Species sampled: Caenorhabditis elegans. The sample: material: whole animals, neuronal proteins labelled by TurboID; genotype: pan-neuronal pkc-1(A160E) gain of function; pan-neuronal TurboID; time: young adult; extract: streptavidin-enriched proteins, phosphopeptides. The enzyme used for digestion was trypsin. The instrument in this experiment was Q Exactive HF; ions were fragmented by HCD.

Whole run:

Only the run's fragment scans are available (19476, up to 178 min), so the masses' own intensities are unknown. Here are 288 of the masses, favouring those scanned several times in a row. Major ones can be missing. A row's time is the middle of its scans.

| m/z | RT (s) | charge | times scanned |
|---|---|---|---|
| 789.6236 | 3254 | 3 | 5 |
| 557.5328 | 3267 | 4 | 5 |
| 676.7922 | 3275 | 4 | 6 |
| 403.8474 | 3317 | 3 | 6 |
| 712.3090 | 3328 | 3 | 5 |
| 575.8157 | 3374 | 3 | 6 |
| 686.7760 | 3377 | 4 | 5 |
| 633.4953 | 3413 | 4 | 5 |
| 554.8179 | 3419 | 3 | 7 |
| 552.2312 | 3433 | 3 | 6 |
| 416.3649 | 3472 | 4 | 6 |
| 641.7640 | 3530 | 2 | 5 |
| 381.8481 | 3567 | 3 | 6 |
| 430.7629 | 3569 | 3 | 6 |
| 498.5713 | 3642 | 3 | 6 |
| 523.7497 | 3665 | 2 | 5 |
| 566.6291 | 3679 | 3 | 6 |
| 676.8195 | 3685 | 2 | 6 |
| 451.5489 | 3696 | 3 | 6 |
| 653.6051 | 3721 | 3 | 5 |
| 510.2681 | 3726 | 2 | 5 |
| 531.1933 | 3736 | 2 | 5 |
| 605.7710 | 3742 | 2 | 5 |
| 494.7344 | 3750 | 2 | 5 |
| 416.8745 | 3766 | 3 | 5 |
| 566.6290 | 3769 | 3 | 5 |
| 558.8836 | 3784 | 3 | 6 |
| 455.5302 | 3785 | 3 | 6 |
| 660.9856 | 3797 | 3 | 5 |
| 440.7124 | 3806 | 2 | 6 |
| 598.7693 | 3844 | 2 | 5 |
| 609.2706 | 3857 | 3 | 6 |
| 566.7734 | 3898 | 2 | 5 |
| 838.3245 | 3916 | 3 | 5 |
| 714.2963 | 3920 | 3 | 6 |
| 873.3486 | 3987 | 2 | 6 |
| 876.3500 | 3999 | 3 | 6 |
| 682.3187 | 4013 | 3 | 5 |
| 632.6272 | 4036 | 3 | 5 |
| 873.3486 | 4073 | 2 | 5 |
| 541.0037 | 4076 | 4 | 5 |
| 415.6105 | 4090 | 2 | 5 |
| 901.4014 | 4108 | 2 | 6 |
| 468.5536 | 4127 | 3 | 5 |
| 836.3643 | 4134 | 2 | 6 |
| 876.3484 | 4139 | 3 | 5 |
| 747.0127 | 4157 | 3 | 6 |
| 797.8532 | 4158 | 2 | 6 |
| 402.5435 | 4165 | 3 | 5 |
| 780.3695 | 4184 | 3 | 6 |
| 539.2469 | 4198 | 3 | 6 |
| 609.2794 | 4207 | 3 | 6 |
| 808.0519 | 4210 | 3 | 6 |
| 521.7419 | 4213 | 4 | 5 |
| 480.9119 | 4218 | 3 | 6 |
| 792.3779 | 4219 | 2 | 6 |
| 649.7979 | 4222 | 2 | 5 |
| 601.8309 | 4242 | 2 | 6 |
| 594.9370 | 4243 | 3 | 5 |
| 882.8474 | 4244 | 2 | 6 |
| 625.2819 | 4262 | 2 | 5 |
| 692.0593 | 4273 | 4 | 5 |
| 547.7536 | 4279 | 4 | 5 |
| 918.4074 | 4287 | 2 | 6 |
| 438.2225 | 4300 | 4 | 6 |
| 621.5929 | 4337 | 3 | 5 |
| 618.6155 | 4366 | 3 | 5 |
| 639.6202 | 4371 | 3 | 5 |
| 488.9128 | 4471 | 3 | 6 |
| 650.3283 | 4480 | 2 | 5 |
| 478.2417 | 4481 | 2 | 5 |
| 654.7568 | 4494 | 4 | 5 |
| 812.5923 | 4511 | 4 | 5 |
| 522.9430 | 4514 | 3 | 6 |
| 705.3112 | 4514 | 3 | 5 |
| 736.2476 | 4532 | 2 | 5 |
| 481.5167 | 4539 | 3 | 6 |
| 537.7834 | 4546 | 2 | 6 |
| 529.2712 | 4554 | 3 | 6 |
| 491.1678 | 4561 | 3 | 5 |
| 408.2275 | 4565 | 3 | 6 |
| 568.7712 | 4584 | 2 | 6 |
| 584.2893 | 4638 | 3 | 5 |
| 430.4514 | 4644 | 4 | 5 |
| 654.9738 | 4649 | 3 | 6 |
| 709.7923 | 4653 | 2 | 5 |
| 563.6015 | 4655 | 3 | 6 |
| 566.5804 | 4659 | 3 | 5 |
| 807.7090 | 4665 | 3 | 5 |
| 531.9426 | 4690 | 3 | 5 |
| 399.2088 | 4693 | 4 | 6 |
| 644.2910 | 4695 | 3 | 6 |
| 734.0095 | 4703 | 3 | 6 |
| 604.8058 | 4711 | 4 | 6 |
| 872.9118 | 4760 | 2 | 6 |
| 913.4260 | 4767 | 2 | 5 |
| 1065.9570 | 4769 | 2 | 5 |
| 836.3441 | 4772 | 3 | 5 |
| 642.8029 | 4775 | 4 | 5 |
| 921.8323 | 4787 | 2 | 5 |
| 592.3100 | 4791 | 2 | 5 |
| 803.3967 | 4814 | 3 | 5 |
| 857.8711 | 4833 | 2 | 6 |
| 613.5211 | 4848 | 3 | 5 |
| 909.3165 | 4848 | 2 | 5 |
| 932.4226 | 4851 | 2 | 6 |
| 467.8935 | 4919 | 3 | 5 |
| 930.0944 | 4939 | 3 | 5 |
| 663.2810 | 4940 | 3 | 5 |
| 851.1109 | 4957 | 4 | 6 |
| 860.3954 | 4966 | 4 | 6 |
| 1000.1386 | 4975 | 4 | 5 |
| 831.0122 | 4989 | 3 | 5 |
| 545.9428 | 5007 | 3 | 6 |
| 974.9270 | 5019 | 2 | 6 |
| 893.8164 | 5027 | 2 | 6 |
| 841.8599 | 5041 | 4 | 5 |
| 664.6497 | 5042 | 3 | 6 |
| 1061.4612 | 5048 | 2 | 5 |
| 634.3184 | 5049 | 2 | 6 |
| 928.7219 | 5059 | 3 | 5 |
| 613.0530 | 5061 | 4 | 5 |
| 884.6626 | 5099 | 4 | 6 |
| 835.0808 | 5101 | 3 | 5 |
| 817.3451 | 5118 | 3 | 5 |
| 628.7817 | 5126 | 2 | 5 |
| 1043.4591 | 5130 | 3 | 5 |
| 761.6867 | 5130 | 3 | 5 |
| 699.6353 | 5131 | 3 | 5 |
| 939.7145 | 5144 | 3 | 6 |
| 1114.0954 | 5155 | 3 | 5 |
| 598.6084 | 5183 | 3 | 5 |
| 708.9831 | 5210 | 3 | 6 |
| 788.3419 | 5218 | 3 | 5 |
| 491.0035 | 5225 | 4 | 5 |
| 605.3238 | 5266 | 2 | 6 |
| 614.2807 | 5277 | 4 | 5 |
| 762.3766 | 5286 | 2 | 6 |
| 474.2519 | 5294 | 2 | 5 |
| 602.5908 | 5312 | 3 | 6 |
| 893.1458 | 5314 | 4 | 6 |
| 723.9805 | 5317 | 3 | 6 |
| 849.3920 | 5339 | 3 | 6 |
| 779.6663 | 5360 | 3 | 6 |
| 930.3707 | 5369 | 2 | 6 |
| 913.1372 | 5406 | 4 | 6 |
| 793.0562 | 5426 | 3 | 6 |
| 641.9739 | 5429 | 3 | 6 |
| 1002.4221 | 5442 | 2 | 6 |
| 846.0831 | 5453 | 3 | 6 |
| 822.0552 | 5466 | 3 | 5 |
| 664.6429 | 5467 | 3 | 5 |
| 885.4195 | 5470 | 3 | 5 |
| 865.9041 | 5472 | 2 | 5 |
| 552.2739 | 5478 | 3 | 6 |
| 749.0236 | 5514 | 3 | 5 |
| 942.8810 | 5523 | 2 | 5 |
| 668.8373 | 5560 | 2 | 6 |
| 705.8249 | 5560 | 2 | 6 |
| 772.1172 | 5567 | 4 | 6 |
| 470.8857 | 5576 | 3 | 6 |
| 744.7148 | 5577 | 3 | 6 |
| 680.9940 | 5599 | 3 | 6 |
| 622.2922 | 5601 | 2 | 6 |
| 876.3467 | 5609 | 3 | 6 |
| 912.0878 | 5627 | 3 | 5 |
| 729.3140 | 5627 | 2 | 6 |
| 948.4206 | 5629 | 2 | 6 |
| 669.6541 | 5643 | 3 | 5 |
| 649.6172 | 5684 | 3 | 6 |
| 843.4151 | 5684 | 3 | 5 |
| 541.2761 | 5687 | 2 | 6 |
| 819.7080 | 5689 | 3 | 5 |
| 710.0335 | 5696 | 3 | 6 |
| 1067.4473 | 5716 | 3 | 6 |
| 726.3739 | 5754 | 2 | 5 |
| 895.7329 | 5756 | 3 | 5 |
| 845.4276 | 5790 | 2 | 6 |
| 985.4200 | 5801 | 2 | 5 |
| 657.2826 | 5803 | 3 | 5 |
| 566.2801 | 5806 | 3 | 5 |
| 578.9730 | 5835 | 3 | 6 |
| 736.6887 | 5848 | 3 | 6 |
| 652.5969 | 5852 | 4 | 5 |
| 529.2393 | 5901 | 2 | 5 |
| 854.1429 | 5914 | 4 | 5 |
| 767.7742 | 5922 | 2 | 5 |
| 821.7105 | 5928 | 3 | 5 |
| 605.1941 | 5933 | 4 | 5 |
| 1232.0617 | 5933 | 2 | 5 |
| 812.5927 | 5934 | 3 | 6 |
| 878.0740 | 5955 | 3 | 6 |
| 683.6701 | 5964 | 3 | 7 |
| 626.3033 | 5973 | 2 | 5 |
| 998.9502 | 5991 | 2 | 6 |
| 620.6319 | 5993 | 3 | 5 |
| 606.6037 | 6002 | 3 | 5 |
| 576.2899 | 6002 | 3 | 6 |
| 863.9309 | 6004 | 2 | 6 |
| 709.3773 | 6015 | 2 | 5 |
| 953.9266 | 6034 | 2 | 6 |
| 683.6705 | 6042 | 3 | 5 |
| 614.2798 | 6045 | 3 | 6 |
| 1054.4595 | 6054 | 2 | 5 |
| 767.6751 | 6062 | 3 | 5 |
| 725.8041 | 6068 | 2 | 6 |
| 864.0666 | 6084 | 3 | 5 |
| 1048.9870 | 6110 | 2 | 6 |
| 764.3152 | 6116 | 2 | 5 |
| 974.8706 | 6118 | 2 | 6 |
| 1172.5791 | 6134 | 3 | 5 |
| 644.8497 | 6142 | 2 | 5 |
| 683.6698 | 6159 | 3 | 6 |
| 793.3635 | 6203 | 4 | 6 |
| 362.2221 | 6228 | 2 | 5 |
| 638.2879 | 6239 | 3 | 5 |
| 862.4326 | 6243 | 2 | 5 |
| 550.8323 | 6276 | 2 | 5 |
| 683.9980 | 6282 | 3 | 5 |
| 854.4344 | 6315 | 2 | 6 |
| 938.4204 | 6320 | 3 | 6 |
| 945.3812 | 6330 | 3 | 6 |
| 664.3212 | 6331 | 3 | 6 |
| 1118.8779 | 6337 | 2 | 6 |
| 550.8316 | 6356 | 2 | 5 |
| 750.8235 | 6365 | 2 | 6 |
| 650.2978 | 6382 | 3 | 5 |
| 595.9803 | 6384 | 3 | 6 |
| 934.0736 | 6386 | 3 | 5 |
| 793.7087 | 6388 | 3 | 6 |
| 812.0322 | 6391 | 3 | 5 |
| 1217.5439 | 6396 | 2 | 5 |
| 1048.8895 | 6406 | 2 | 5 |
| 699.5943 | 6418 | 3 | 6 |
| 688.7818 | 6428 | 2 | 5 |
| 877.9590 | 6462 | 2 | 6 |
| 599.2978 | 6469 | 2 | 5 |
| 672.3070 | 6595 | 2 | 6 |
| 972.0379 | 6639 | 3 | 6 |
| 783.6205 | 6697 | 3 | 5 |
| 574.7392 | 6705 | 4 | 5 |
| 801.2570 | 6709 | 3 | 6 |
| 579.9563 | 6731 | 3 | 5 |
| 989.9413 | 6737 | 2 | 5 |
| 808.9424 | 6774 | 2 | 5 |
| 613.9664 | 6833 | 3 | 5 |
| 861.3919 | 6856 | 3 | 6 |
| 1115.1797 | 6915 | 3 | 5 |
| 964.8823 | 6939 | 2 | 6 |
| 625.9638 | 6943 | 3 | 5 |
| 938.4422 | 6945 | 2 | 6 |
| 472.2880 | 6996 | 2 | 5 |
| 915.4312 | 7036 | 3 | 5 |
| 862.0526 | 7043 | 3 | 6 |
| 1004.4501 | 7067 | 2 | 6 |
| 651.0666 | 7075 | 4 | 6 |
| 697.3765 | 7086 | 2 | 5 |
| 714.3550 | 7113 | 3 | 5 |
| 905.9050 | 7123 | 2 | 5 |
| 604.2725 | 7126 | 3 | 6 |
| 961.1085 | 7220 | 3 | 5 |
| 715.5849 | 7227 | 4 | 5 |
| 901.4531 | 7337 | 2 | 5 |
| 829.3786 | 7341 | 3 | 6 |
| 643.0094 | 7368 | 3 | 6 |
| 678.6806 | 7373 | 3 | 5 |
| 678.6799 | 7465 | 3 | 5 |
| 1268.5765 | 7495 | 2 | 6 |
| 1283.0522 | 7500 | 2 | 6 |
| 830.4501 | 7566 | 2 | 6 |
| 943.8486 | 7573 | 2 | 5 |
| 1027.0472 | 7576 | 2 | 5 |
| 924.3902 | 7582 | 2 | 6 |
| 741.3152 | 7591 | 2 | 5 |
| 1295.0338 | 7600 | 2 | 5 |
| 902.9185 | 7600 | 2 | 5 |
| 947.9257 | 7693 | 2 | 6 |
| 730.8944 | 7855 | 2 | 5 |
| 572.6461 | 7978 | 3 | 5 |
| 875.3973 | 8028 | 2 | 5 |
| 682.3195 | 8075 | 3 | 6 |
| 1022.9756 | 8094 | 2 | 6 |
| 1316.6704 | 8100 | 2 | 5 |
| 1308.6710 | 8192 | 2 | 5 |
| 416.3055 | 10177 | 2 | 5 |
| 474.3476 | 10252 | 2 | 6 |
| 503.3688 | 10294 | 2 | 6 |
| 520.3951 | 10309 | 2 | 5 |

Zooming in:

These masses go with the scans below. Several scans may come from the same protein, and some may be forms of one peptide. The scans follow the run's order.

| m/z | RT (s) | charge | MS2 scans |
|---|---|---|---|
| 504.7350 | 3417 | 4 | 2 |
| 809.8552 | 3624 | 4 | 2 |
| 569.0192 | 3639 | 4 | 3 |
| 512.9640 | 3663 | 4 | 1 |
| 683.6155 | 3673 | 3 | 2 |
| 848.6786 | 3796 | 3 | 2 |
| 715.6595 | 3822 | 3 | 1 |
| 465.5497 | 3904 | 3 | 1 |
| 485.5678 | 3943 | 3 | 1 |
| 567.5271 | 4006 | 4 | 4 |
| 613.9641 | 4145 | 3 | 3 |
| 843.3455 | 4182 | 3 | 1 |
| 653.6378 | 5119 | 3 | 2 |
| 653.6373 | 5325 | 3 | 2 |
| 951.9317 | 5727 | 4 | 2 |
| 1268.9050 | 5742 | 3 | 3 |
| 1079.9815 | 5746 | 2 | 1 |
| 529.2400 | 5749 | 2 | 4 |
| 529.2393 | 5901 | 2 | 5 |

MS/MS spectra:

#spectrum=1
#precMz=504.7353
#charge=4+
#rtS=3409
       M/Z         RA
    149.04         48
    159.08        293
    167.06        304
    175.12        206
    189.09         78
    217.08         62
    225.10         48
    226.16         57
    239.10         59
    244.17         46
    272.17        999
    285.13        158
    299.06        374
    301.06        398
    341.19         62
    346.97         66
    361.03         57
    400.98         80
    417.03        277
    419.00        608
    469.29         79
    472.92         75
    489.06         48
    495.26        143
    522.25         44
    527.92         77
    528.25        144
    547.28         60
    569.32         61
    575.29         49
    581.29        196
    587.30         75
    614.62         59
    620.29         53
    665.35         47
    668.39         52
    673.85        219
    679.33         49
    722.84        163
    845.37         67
Candidate: SAEFHSSSNSSSLKKS(ph)PR
Confidence in the match: fairly confident
Next best: -
From: Protein pad-1 (pad-1, Q9XW10)
Ions assigned: 175.12 y1 | 272.17 y2 | 679.33 y12^2+ | 722.84 y13^2+ | 527.92 y14^3+ | 159.08 b2 | 341.19 y3-H3PO4 | 469.29 y4-H3PO4 | 673.85 y13-H3PO4^2+ | 528.25 y14^3+ iso1

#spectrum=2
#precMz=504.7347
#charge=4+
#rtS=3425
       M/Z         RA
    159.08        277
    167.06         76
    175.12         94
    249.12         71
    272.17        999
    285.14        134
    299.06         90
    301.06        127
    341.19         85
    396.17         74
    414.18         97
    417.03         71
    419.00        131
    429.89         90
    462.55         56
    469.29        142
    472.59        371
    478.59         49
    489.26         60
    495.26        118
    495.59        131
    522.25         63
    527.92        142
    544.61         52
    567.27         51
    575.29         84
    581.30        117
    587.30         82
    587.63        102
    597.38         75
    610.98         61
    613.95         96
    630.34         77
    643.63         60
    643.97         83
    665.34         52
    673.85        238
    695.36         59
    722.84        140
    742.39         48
The same precursor as scan 1 and at about the same time. The peaks in common include scan 1's b2, y1, y2, y13^2+ and y14^3+.
Candidate: SAEFHSSSNSSSLKKS(ph)PR
Confidence in the match: confident
Next best: -
From: Protein pad-1 (pad-1, Q9XW10)
Ions assigned: 175.12 y1 | 272.17 y2 | 567.27 y4 | 695.36 y5 | 722.84 y13^2+ | 527.92 y14^3+ | 643.63 y17^3+ | 159.08 b2 | 341.19 y3-H3PO4 | 469.29 y4-H3PO4 | 597.38 y5-H3PO4 | 630.34 y12-H3PO4^2+ | 673.85 y13-H3PO4^2+ | 742.39 y14-H3PO4^2+ | 285.14 FH internal | 396.17 EFH-H2O internal | 414.18 EFH internal | 643.97 y17^3+ iso1

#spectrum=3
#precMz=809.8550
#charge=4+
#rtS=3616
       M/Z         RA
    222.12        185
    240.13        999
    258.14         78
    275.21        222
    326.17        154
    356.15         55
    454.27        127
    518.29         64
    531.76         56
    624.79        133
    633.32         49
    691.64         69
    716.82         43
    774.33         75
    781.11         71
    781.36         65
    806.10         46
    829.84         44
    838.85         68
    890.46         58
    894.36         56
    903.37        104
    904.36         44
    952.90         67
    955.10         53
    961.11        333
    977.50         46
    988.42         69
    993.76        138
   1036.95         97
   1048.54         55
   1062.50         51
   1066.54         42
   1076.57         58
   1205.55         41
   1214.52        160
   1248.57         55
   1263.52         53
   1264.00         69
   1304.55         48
Candidate: EKPVEKPEEPAVEEDS(ph)DGEGDEKDQDKK
Confidence in the match: confident
Next best: -
From: Eukaryotic translation initiation factor 5B (iffb-1, G5EGT7)
Ions assigned: 275.21 y2 | 518.29 y4 | 633.32 y5 | 890.46 y7 | 1062.50 y9 | 531.76 y9^2+ | 1248.57 y11 | 624.79 y11^2+ | 1263.52 y22^2+ | 993.76 y26^3+ | 258.14 b2 | 454.27 b4 | 1066.54 b9 | 716.82 y13-H3PO4^2+ | 774.33 y14-H3PO4^2+ | 838.85 y15-H3PO4^2+ | 903.37 y16-H3PO4^2+ | 952.90 y17-H3PO4^2+ | 988.42 y18-H3PO4^2+ | 1036.95 y19-H3PO4^2+ | 1214.52 y22-H3PO4^2+ | 240.13 b2-H2O | 1048.54 b9-H2O | 326.17 PVE internal | 356.15 PEE internal

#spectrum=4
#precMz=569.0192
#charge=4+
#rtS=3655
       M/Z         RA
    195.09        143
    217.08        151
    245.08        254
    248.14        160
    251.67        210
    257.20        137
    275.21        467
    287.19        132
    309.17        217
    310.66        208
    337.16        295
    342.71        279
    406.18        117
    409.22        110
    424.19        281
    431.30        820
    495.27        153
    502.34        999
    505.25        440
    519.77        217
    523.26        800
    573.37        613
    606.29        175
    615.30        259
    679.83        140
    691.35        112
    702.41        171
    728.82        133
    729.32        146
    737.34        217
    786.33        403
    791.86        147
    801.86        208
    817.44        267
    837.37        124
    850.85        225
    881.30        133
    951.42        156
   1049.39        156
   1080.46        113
Candidate: AAGHSVPAPRDS(ph)TEDEAAGVKK
Confidence in the match: leaning
Next best: AAGHSVPAPRDST(ph)EDEAAGVKK - doubtful
Localization is not certain.
From: Eukaryotic translation initiation factor 5B (iffb-1, G5EGT7)
Ions assigned, taking the likeliest candidate: 275.21 y2 | 431.30 y4 | 502.34 y5 | 251.67 y5^2+ | 573.37 y6 | 287.19 y6^2+ | 702.41 y7 | 817.44 y8 | 409.22 y8^2+ | 791.86 y14^2+ | 337.16 b4 | 424.19 b5 | 523.26 b6 | 310.66 b7^2+ | 691.35 b8 | 728.82 b14^2+ | 786.33 b15^2+ | 850.85 b16^2+ | 257.20 y2-H2O | 342.71 y7-H2O^2+ | 406.18 b5-H2O | 505.25 b6-H2O | 615.30 b13-H3PO4^2+ | 679.83 b14-H3PO4^2+ | 737.34 b15-H3PO4^2+ | 801.86 b16-H3PO4^2+ | 309.17 a4 | 495.27 a6 | 195.09 GH internal | 217.08 ED-CO internal | 245.08 ED internal | 729.32 b14^2+ iso1

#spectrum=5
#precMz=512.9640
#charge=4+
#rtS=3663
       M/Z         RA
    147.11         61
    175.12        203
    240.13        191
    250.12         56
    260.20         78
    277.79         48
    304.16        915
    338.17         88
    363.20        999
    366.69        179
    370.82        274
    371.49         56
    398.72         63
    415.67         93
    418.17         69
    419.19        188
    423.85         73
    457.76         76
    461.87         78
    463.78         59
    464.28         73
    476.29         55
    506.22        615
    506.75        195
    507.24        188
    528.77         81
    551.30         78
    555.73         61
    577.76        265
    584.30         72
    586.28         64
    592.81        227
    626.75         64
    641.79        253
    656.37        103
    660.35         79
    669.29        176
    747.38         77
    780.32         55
Candidate: GSRHS(ph)RS(ph)PINQYSDER
Confidence in the match: tentative
Next best: GS(ph)RHSRS(ph)PINQYSDER - tentative; GS(ph)RHS(ph)RSPINQYSDER - doubtful
Localization is not certain.
From: SET domain-containing protein (B0001.8, K8ESC8)
Ions assigned, taking the likeliest candidate: 175.12 y1 | 304.16 y2 | 419.19 y3 | 506.22 y4 | 669.29 y5 | 626.75 b10^2+ | 418.17 b10^3+ | 780.32 y6-NH3 | 507.24 b5-H3PO4 | 415.67 b7-H3PO4^2+ | 577.76 b10-H3PO4^2+ | 641.79 b11-H3PO4^2+

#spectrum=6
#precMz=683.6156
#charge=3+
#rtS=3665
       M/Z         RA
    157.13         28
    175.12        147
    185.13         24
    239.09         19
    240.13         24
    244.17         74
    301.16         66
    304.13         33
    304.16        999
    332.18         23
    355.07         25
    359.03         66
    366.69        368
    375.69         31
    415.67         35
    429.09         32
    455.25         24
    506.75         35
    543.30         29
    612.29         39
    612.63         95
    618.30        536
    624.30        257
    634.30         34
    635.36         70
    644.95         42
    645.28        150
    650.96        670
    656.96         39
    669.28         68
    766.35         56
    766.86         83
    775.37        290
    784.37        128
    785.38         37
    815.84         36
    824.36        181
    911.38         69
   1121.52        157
Candidate: GSRHS(ph)RS(ph)PINQYSDER
Confidence in the match: leaning
Next best: GS(ph)RHSRS(ph)PINQYSDER - doubtful
Localization is not certain.
From: SET domain-containing protein (B0001.8, K8ESC8)
Ions assigned, taking the likeliest candidate: 175.12 y1 | 304.16 y2 | 669.28 y5 | 911.38 y7 | 1121.52 y9 | 301.16 b3 | 815.84 b13^2+ | 332.18 b6-H3PO4^2+ | 415.67 b7-H3PO4^2+ | 824.36 b14-H3PO4^2+ | 650.96 p-H3PO4^3+

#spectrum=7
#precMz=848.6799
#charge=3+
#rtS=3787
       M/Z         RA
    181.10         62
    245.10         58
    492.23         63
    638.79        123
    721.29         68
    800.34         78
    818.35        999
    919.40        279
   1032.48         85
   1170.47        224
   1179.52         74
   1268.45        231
Candidate: KRNS(ph)NENDDDPM(ox)LTPGGDDTEK
Confidence in the match: fairly confident
Next best: -
From: PPM-type phosphatase domain-containing protein (ppm-1.h, A3QMB1)
Ions assigned: 492.23 y4 | 721.29 y7 | 818.35 y8 | 919.40 y9 | 1032.48 y10 | 1179.52 y11 | 638.79 y12^2+ | 1268.45 b10 | 800.34 y8-H2O | 1170.47 b10-H3PO4 | 245.10 PM(ox) internal

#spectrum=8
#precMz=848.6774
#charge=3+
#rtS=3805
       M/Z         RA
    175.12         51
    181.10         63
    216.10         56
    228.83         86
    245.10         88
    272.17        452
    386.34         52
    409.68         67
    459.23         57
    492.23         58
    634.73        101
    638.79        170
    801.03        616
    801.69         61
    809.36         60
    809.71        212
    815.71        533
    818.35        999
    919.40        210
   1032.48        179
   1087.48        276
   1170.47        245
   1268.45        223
Same precursor as scan 7 and at about the same time. Shared peaks include scan 7's b10, y4, y8, y9, y10 and y12^2+.
Candidate: KRNS(ph)NENDDDPM(ox)LTPGGDDTEK
Confidence in the match: tentative
Next best: -
From: PPM-type phosphatase domain-containing protein (ppm-1.h, A3QMB1), if the peptide is right
Ions assigned: 492.23 y4 | 818.35 y8 | 409.68 y8^2+ | 919.40 y9 | 1032.48 y10 | 638.79 y12^2+ | 1268.45 b10 | 634.73 b10^2+ | 1170.47 b10-H3PO4 | 245.10 PM(ox) internal | 459.23 PM(ox)LT internal

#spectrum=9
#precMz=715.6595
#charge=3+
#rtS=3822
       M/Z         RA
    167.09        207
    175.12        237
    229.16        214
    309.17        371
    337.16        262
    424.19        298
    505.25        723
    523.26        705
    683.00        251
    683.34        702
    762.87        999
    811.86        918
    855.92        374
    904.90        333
Candidate: AAGHSVPAPRDS(ph)TEDEAAGVK
Confidence in the match: doubtful
Next best: AAGHSVPAPRDST(ph)EDEAAGVK - doubtful
Localization is not certain.
From: Eukaryotic translation initiation factor 5B (iffb-1, G5EGT7), if the peptide is right
Ions assigned, taking the likeliest candidate: 811.86 y15^2+ | 904.90 y17^2+ | 337.16 b4 | 424.19 b5 | 523.26 b6 | 762.87 y15-H3PO4^2+ | 855.92 y17-H3PO4^2+ | 505.25 b6-H2O | 309.17 a4 | 683.00 p-H3PO4^3+

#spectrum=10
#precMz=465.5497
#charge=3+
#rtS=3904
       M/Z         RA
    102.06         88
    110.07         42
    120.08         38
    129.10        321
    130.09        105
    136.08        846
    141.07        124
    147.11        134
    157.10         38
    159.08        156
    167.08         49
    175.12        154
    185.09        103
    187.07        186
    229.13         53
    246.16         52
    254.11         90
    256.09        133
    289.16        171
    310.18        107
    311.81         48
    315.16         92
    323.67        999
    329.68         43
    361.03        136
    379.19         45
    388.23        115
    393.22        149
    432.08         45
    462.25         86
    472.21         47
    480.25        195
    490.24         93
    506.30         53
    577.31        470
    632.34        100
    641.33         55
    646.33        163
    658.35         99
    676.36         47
Candidate: KNNTYTS(ph)PVYK
Confidence in the match: tentative
Next best: KNNTY(ph)TSPVYK - doubtful; KNNTYT(ph)SPVYK - doubtful
Localization is not certain.
From: RRM domain-containing protein (rbm-12, Q9U304)
Ions assigned, taking the likeliest candidate: 147.11 y1 | 310.18 y2 | 506.30 y4 | 129.10 y1-H2O | 130.09 y1-NH3 | 676.36 y6-H3PO4 | 136.08 Imm-Y

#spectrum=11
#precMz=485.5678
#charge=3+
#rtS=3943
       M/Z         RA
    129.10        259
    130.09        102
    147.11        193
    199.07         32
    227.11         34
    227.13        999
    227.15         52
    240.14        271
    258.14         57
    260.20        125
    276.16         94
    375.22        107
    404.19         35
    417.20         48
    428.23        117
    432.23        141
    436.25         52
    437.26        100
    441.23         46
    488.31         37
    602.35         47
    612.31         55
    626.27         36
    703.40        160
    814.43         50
Candidate: RTTS(ph)PETNLVEK
Confidence in the match: leaning
Next best: RTT(ph)SPETNLVEK - doubtful; RT(ph)TSPETNLVEK - doubtful
Localization is not certain.
From: Chromo domain-containing protein cec-4 (cec-4, Q19972)
Ions assigned, taking the likeliest candidate: 147.11 y1 | 276.16 y2 | 375.22 y3 | 488.31 y4 | 602.35 y5 | 703.40 y6 | 129.10 y1-H2O | 130.09 y1-NH3 | 258.14 y2-H2O | 814.43 y7-H2O | 428.23 b4-H3PO4

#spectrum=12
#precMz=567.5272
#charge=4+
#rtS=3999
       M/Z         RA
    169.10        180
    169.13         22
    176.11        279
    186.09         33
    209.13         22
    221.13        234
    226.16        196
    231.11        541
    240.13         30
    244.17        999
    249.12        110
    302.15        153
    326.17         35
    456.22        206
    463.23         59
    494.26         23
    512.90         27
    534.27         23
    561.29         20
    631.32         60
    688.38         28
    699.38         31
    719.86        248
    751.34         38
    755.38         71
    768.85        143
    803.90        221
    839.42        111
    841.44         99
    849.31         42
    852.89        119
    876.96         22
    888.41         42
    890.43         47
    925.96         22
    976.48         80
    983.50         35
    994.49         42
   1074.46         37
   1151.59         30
Candidate: FTAPAPVEHPKPES(ph)PRSDPK
Confidence in the match: fairly confident
Next best: -
From: Vacuolar protein sorting-associated protein 26 (vps-26, O01258)
Ions assigned: 244.17 y2 | 699.38 y6 | 890.43 y15^2+ | 249.12 b2 | 226.16 y2-H2O | 994.49 y9-H3PO4 | 1074.46 y9-H2O | 841.44 y15-H3PO4^2+ | 876.96 y16-H3PO4^2+ | 231.11 b2-H2O | 302.15 b3-H2O | 221.13 a2 | 169.10 AP internal | 240.13 APA internal | 326.17 PVE internal | 456.22 PRSD internal | 463.23 PVEH internal | 494.26 PAPVE internal | 631.32 PAPVEH internal | 688.38 PVEHPK internal

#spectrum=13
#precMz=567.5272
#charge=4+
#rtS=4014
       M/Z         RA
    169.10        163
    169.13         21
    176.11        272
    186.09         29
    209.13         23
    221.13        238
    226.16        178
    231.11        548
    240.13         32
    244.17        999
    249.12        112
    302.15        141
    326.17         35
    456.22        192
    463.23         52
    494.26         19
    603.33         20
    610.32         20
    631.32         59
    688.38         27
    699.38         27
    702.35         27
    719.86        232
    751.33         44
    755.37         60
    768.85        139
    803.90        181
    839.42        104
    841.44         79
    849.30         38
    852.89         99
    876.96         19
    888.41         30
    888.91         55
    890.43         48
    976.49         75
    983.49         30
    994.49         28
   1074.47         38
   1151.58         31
The same precursor as scan 12 and at about the same time. The peaks in common include scan 12's b2, y2, y6 and y15^2+.
Candidate: FTAPAPVEHPKPES(ph)PRSDPK
Confidence in the match: fairly confident
Next best: -
From: Vacuolar protein sorting-associated protein 26 (vps-26, O01258)
Ions assigned: 244.17 y2 | 699.38 y6 | 890.43 y15^2+ | 249.12 b2 | 226.16 y2-H2O | 994.49 y9-H3PO4 | 1074.47 y9-H2O | 610.32 y11-H3PO4^2+ | 841.44 y15-H3PO4^2+ | 876.96 y16-H3PO4^2+ | 231.11 b2-H2O | 302.15 b3-H2O | 221.13 a2 | 169.10 AP internal | 240.13 APA internal | 326.17 PVE internal | 456.22 PRSD internal | 463.23 PVEH internal | 494.26 PAPVE internal | 631.32 PAPVEH internal | 688.38 PVEHPK internal

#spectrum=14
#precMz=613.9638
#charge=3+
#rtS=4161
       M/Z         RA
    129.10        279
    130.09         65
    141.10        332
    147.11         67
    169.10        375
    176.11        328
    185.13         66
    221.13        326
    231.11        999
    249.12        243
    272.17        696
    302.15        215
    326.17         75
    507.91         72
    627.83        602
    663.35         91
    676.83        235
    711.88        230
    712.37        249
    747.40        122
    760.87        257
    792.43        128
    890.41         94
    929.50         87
Relative to scan 12, this peptide measures about 427.21 Da lighter. Recurring here: that scan's b2. Shifted by that mass, divided by the ion's charge: that scan's y6 to 272.17 (y2 here), y15^2+ to 676.83 (y11^2+ here).
Candidate: FTAPAPVEHPKPES(ph)PR
Confidence in the match: fairly confident
Next best: -
From: Vacuolar protein sorting-associated protein 26 (vps-26, O01258)
Ions assigned: 272.17 y2 | 890.41 y7 | 676.83 y11^2+ | 760.87 y13^2+ | 249.12 b2 | 792.43 y7-H3PO4 | 929.50 y8-H3PO4 | 663.35 y12-H3PO4^2+ | 711.88 y13-H3PO4^2+ | 747.40 y14-H3PO4^2+ | 231.11 b2-H2O | 302.15 b3-H2O | 627.83 b12-H2O^2+ | 221.13 a2 | 141.10 AP-CO internal | 169.10 AP internal | 326.17 PVE internal

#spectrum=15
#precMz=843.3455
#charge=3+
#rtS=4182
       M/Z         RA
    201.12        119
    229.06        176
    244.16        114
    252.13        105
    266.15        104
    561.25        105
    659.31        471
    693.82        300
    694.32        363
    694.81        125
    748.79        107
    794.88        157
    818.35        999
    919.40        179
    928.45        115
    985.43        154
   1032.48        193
Relative to scan 7, the neutral mass is about 16.00 Da lighter. Recurring here: scan 7's y8, y9 and y10.
Candidate: KRNS(ph)NENDDDPMLTPGGDDTEK
Confidence in the match: tentative
Next best: -
From: PPM-type phosphatase domain-containing protein (ppm-1.h, A3QMB1), if the peptide is right
Ions assigned: 818.35 y8 | 919.40 y9 | 1032.48 y10 | 748.79 b12^2+

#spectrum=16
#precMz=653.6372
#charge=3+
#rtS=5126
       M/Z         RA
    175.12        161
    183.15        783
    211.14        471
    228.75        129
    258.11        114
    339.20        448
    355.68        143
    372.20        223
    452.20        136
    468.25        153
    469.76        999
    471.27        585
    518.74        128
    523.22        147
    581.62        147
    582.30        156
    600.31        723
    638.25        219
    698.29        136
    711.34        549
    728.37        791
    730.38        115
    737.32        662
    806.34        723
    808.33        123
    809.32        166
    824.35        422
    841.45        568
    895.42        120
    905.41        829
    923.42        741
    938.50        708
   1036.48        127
Candidate: GVNDHDVSVPLQEVQS(ph)R
Confidence in the match: confident
Next best: -
From: Isoform a of Facilitated glucose transporter protein 1 (fgt-1, O44827-2)
Ions assigned: 175.12 y1 | 698.29 y5 | 1036.48 y8 | 518.74 y8^2+ | 523.22 b5 | 638.25 b6 | 737.32 b7 | 824.35 b8 | 923.42 b9 | 372.20 y3-H3PO4 | 471.27 y4-H3PO4 | 600.31 y5-H3PO4 | 728.37 y6-H3PO4 | 808.33 y6-H2O | 809.32 y6-NH3 | 841.45 y7-H3PO4 | 938.50 y8-H3PO4 | 469.76 y8-H3PO4^2+ | 806.34 b8-H2O | 905.41 b9-H2O | 183.15 PL-CO internal | 211.14 PL internal | 258.11 QE internal | 339.20 PLQ internal

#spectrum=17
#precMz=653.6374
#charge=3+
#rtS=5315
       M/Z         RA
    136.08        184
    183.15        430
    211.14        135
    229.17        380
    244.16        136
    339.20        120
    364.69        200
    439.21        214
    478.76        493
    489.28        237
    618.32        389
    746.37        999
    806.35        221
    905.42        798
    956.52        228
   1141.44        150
Candidate: GVNDHDVS(ph)VPLQEVQSR
Confidence in the match: fairly confident
Next best: -
From: Isoform a of Facilitated glucose transporter protein 1 (fgt-1, O44827-2)
Ions assigned: 489.28 y4 | 618.32 y5 | 746.37 y6 | 956.52 y8 | 478.76 y8^2+ | 364.69 y6-H2O^2+ | 806.35 b8-H3PO4 | 905.42 b9-H3PO4 | 183.15 PL-CO internal | 211.14 PL internal | 339.20 PLQ internal

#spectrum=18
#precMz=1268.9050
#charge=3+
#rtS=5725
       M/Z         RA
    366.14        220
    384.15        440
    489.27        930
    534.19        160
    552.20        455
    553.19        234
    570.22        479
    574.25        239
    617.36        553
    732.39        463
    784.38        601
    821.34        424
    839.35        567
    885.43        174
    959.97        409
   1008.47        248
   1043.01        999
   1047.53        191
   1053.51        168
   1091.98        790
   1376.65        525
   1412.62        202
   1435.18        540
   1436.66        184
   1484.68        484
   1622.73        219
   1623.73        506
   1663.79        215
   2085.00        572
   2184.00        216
Candidate: EGPN(deam)GNPATPSSSSQPIPS(ph)PSASSIAEESLDDKPSGTK
Confidence in the match: fairly confident
Next best: EGPNGN(deam)PATPSSSSQPIPS(ph)PSASSIAEESLDDKPSGTK - doubtful
From: ARID domain-containing protein (let-526, J7SA49)
Ions assigned, taking the likeliest candidate: 489.27 y5 | 617.36 y6 | 732.39 y7 | 1047.53 y10 | 1376.65 y13 | 1663.79 y16 | 959.97 y19^2+ | 1091.98 y21^2+ | 1435.18 y28^2+ | 570.22 b6 | 839.35 b9 | 1622.73 b17 | 2085.00 y21-H3PO4 | 1043.01 y21-H3PO4^2+ | 552.20 b6-H2O | 553.19 b6-NH3 | 821.34 b9-H2O | 384.15 PN(deam)GN internal | 574.25 PSSSSQ internal

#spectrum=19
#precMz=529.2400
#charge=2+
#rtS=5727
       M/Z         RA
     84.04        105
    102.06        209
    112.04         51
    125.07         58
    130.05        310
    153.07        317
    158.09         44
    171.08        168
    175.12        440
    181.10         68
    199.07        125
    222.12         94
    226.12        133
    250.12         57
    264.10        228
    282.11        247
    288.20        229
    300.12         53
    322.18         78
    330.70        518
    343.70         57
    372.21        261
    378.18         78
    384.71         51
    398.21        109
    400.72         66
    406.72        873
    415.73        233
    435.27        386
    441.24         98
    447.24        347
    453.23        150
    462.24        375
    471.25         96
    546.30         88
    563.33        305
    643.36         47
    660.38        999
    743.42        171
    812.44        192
Candidate: (ac)-SST(ph)PQFLR
Confidence in the match: confident
Next best: -
From: Galectin (lec-1, O45904)
Ions assigned: 175.12 y1 | 288.20 y2 | 435.27 y3 | 563.33 y4 | 660.38 y5 | 330.70 y5^2+ | 130.05 b1 | 158.09 y1-NH3 | 546.30 y4-NH3 | 643.36 y5-NH3 | 322.18 y5-NH3^2+ | 743.42 y6-H3PO4 | 372.21 y6-H3PO4^2+ | 415.73 y7-H3PO4^2+ | 199.07 b2-H2O | 300.12 b3-H3PO4 | 102.06 a1 | 226.12 PQ internal | 84.04 Imm-Q-NH3

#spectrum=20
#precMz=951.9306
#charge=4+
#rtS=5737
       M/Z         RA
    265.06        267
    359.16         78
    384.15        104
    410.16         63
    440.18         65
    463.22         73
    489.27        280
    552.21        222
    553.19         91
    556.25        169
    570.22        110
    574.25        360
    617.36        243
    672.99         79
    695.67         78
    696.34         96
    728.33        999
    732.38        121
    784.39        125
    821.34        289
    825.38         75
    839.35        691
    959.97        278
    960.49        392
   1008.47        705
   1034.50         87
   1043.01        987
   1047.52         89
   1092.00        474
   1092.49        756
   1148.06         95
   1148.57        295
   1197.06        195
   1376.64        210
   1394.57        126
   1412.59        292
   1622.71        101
The same neutral mass as scan 18, in a different charge state and at about the same time. Recurring here: that scan's b17, y5, y6, y7, y10, y13, y19^2+ and y21^2+.
Candidate: EGPN(deam)GNPATPSSSSQPIPS(ph)PSASSIAEESLDDKPSGTK
Confidence in the match: leaning
Next best: EGPNGN(deam)PATPSSSSQPIPS(ph)PSASSIAEESLDDKPSGTK - doubtful
From: ARID domain-containing protein (let-526, J7SA49)
Ions assigned, taking the likeliest candidate: 489.27 y5 | 617.36 y6 | 732.38 y7 | 960.49 y9 | 1047.52 y10 | 1376.64 y13 | 959.97 y19^2+ | 1092.00 y21^2+ | 728.33 y21^3+ | 1197.06 y23^2+ | 570.22 b6 | 839.35 b9 | 1412.59 b15 | 1622.71 b17 | 1043.01 y21-H3PO4^2+ | 1148.06 y23-H3PO4^2+ | 552.21 b6-H2O | 553.19 b6-NH3 | 821.34 b9-H2O | 1394.57 b15-H2O | 265.06 PS(ph) internal | 359.16 DDK internal | 384.15 PN(deam)GN internal | 574.25 PSSSSQ internal | 1092.49 y21^2+ iso1

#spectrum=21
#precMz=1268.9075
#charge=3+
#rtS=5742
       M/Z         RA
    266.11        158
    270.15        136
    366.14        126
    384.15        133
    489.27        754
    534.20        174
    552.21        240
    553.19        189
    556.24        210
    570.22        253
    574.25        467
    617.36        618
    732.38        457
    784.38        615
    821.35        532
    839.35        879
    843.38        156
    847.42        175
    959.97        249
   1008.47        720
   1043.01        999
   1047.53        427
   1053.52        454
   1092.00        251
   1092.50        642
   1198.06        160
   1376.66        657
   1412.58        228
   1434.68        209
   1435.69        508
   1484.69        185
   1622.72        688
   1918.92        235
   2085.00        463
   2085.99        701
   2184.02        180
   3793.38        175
The same precursor as scan 18 and at about the same time. Recurring here: that scan's b17, y5, y6, y7, y10, y13, y19^2+ and y21^2+.
Candidate: EGPN(deam)GNPATPSSSSQPIPS(ph)PSASSIAEESLDDKPSGTK
Confidence in the match: leaning
Next best: EGPNGN(deam)PATPSSSSQPIPS(ph)PSASSIAEESLDDKPSGTK - doubtful
From: ARID domain-containing protein (let-526, J7SA49)
Ions assigned, taking the likeliest candidate: 489.27 y5 | 617.36 y6 | 732.38 y7 | 847.42 y8 | 1047.53 y10 | 1376.66 y13 | 1918.92 y19 | 959.97 y19^2+ | 1092.00 y21^2+ | 570.22 b6 | 839.35 b9 | 1412.58 b15 | 1622.72 b17 | 2085.00 y21-H3PO4 | 1043.01 y21-H3PO4^2+ | 1434.68 y29-H3PO4^2+ | 266.11 b3-H2O | 552.21 b6-H2O | 553.19 b6-NH3 | 821.35 b9-H2O | 270.15 PAT internal | 384.15 PN(deam)GN internal | 574.25 PSSSSQ internal | 1092.50 y21^2+ iso1 | 2085.99 y21-H3PO4 iso1

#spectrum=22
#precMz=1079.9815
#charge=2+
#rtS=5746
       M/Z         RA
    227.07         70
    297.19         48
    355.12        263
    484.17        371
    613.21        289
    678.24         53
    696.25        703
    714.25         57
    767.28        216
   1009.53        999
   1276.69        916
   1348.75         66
Candidate: (ac)-S(ph)DQEETAPVAPPPLTAEER
Confidence in the match: fairly confident
Next best: -
From: ER to Golgi transport-related protein (C24D10.4, O44134)
Ions assigned: 1009.53 y9 | 1276.69 y12 | 227.07 b2-H3PO4 | 355.12 b3-H3PO4 | 484.17 b4-H3PO4 | 613.21 b5-H3PO4 | 714.25 b6-H3PO4

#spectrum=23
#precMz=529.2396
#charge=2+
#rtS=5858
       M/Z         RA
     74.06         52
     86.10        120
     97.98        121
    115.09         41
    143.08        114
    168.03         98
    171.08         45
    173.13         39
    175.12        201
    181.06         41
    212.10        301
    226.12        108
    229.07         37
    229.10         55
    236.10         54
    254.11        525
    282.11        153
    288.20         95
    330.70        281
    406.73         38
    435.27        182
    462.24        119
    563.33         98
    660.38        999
Same precursor as scan 19, but 2 min later. The peaks in common include scan 19's y1, y2, y3, y4, y5 and y5^2+.
Candidate: (ac)-SST(ph)PQFLR
Confidence in the match: leaning
Next best: (ac)-SS(ph)TPQFLR - doubtful; (ac)-S(ph)STPQFLR - doubtful
Localization is not certain.
From: Galectin (lec-1, O45904)
Ions assigned, taking the likeliest candidate: 175.12 y1 | 288.20 y2 | 435.27 y3 | 563.33 y4 | 660.38 y5 | 330.70 y5^2+ | 226.12 PQ internal | 86.10 Imm-L/I

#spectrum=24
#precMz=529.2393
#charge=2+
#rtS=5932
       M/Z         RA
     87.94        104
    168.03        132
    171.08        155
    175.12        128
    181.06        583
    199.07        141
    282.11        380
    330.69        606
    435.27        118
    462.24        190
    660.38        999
Candidate: (ac)-SST(ph)PQFLR
Confidence in the match: doubtful
Next best: (ac)-SS(ph)TPQFLR - doubtful; (ac)-S(ph)STPQFLR - doubtful
Localization is not certain.
From: Galectin (lec-1, O45904)
Ions assigned, taking the likeliest candidate: 175.12 y1 | 435.27 y3 | 660.38 y5 | 330.69 y5^2+ | 199.07 b2-H2O

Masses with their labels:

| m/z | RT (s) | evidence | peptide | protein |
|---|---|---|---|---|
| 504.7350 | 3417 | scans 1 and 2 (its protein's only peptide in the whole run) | SAEFHSSSNSSSLKKS(ph)PR | pad-1 (rests on one peptide) |
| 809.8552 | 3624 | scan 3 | EKPVEKPEEPAVEEDS(ph)DGEGDEKDQDKK | iffb-1 |
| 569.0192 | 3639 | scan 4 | AAGHSVPAPRDS(ph)TEDEAAGVKK (site uncertain) | iffb-1 |
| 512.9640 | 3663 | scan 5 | GSRHS(ph)RS(ph)PINQYSDER (site uncertain) | SET domain-containing protein (K8ESC8) |
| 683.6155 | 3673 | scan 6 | GSRHS(ph)RS(ph)PINQYSDER (site uncertain) | SET domain-containing protein (K8ESC8) |
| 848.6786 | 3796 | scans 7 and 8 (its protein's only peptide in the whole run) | KRNS(ph)NENDDDPM(ox)LTPGGDDTEK | ppm-1.h (rests on one peptide) |
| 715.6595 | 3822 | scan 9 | AAGHSVPAPRDS(ph)TEDEAAGVK (only a guess) | iffb-1, if the peptide is right |
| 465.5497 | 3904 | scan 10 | KNNTYTS(ph)PVYK (site uncertain) | rbm-12 |
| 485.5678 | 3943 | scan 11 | RTTS(ph)PETNLVEK (site uncertain) | cec-4 |
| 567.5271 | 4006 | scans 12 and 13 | FTAPAPVEHPKPES(ph)PRSDPK | vps-26 |
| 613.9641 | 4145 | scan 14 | FTAPAPVEHPKPES(ph)PR | vps-26 |
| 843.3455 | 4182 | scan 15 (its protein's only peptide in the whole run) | KRNS(ph)NENDDDPMLTPGGDDTEK (uncertain) | ppm-1.h, if the peptide is right (rests on one peptide) |
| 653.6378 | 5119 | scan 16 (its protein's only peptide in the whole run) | GVNDHDVSVPLQEVQS(ph)R | fgt-1 (rests on one peptide) |
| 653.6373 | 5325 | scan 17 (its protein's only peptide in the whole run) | GVNDHDVS(ph)VPLQEVQSR | fgt-1 (rests on one peptide) |
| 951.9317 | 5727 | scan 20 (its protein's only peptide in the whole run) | EGPN(deam)GNPATPSSSSQPIPS(ph)PSASSIAEESLDDKPSGTK (uncertain) | let-526 (rests on one peptide) |
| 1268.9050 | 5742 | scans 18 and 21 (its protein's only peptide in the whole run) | EGPN(deam)GNPATPSSSSQPIPS(ph)PSASSIAEESLDDKPSGTK | let-526 (rests on one peptide) |
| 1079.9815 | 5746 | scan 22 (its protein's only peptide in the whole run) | (ac)-S(ph)DQEETAPVAPPPLTAEER | C24D10.4 (rests on one peptide) |
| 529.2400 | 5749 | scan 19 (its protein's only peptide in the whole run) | (ac)-SST(ph)PQFLR | lec-1 (rests on one peptide) |
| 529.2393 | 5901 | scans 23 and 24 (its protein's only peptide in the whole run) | (ac)-SST(ph)PQFLR (site uncertain) | lec-1 (rests on one peptide) |

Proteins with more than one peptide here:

- Scans 3 and 4: 2 peptides of Eukaryotic translation initiation factor 5B (iffb-1, G5EGT7). These scans cover residues 156-183 and 300-321 of its 1074 residues. Scan 9 may belong here too.
- Scans 12, 13 and 14: 2 peptides of Vacuolar protein sorting-associated protein 26 (vps-26, O01258). These scans cover residues 324-343 of its 356 residues.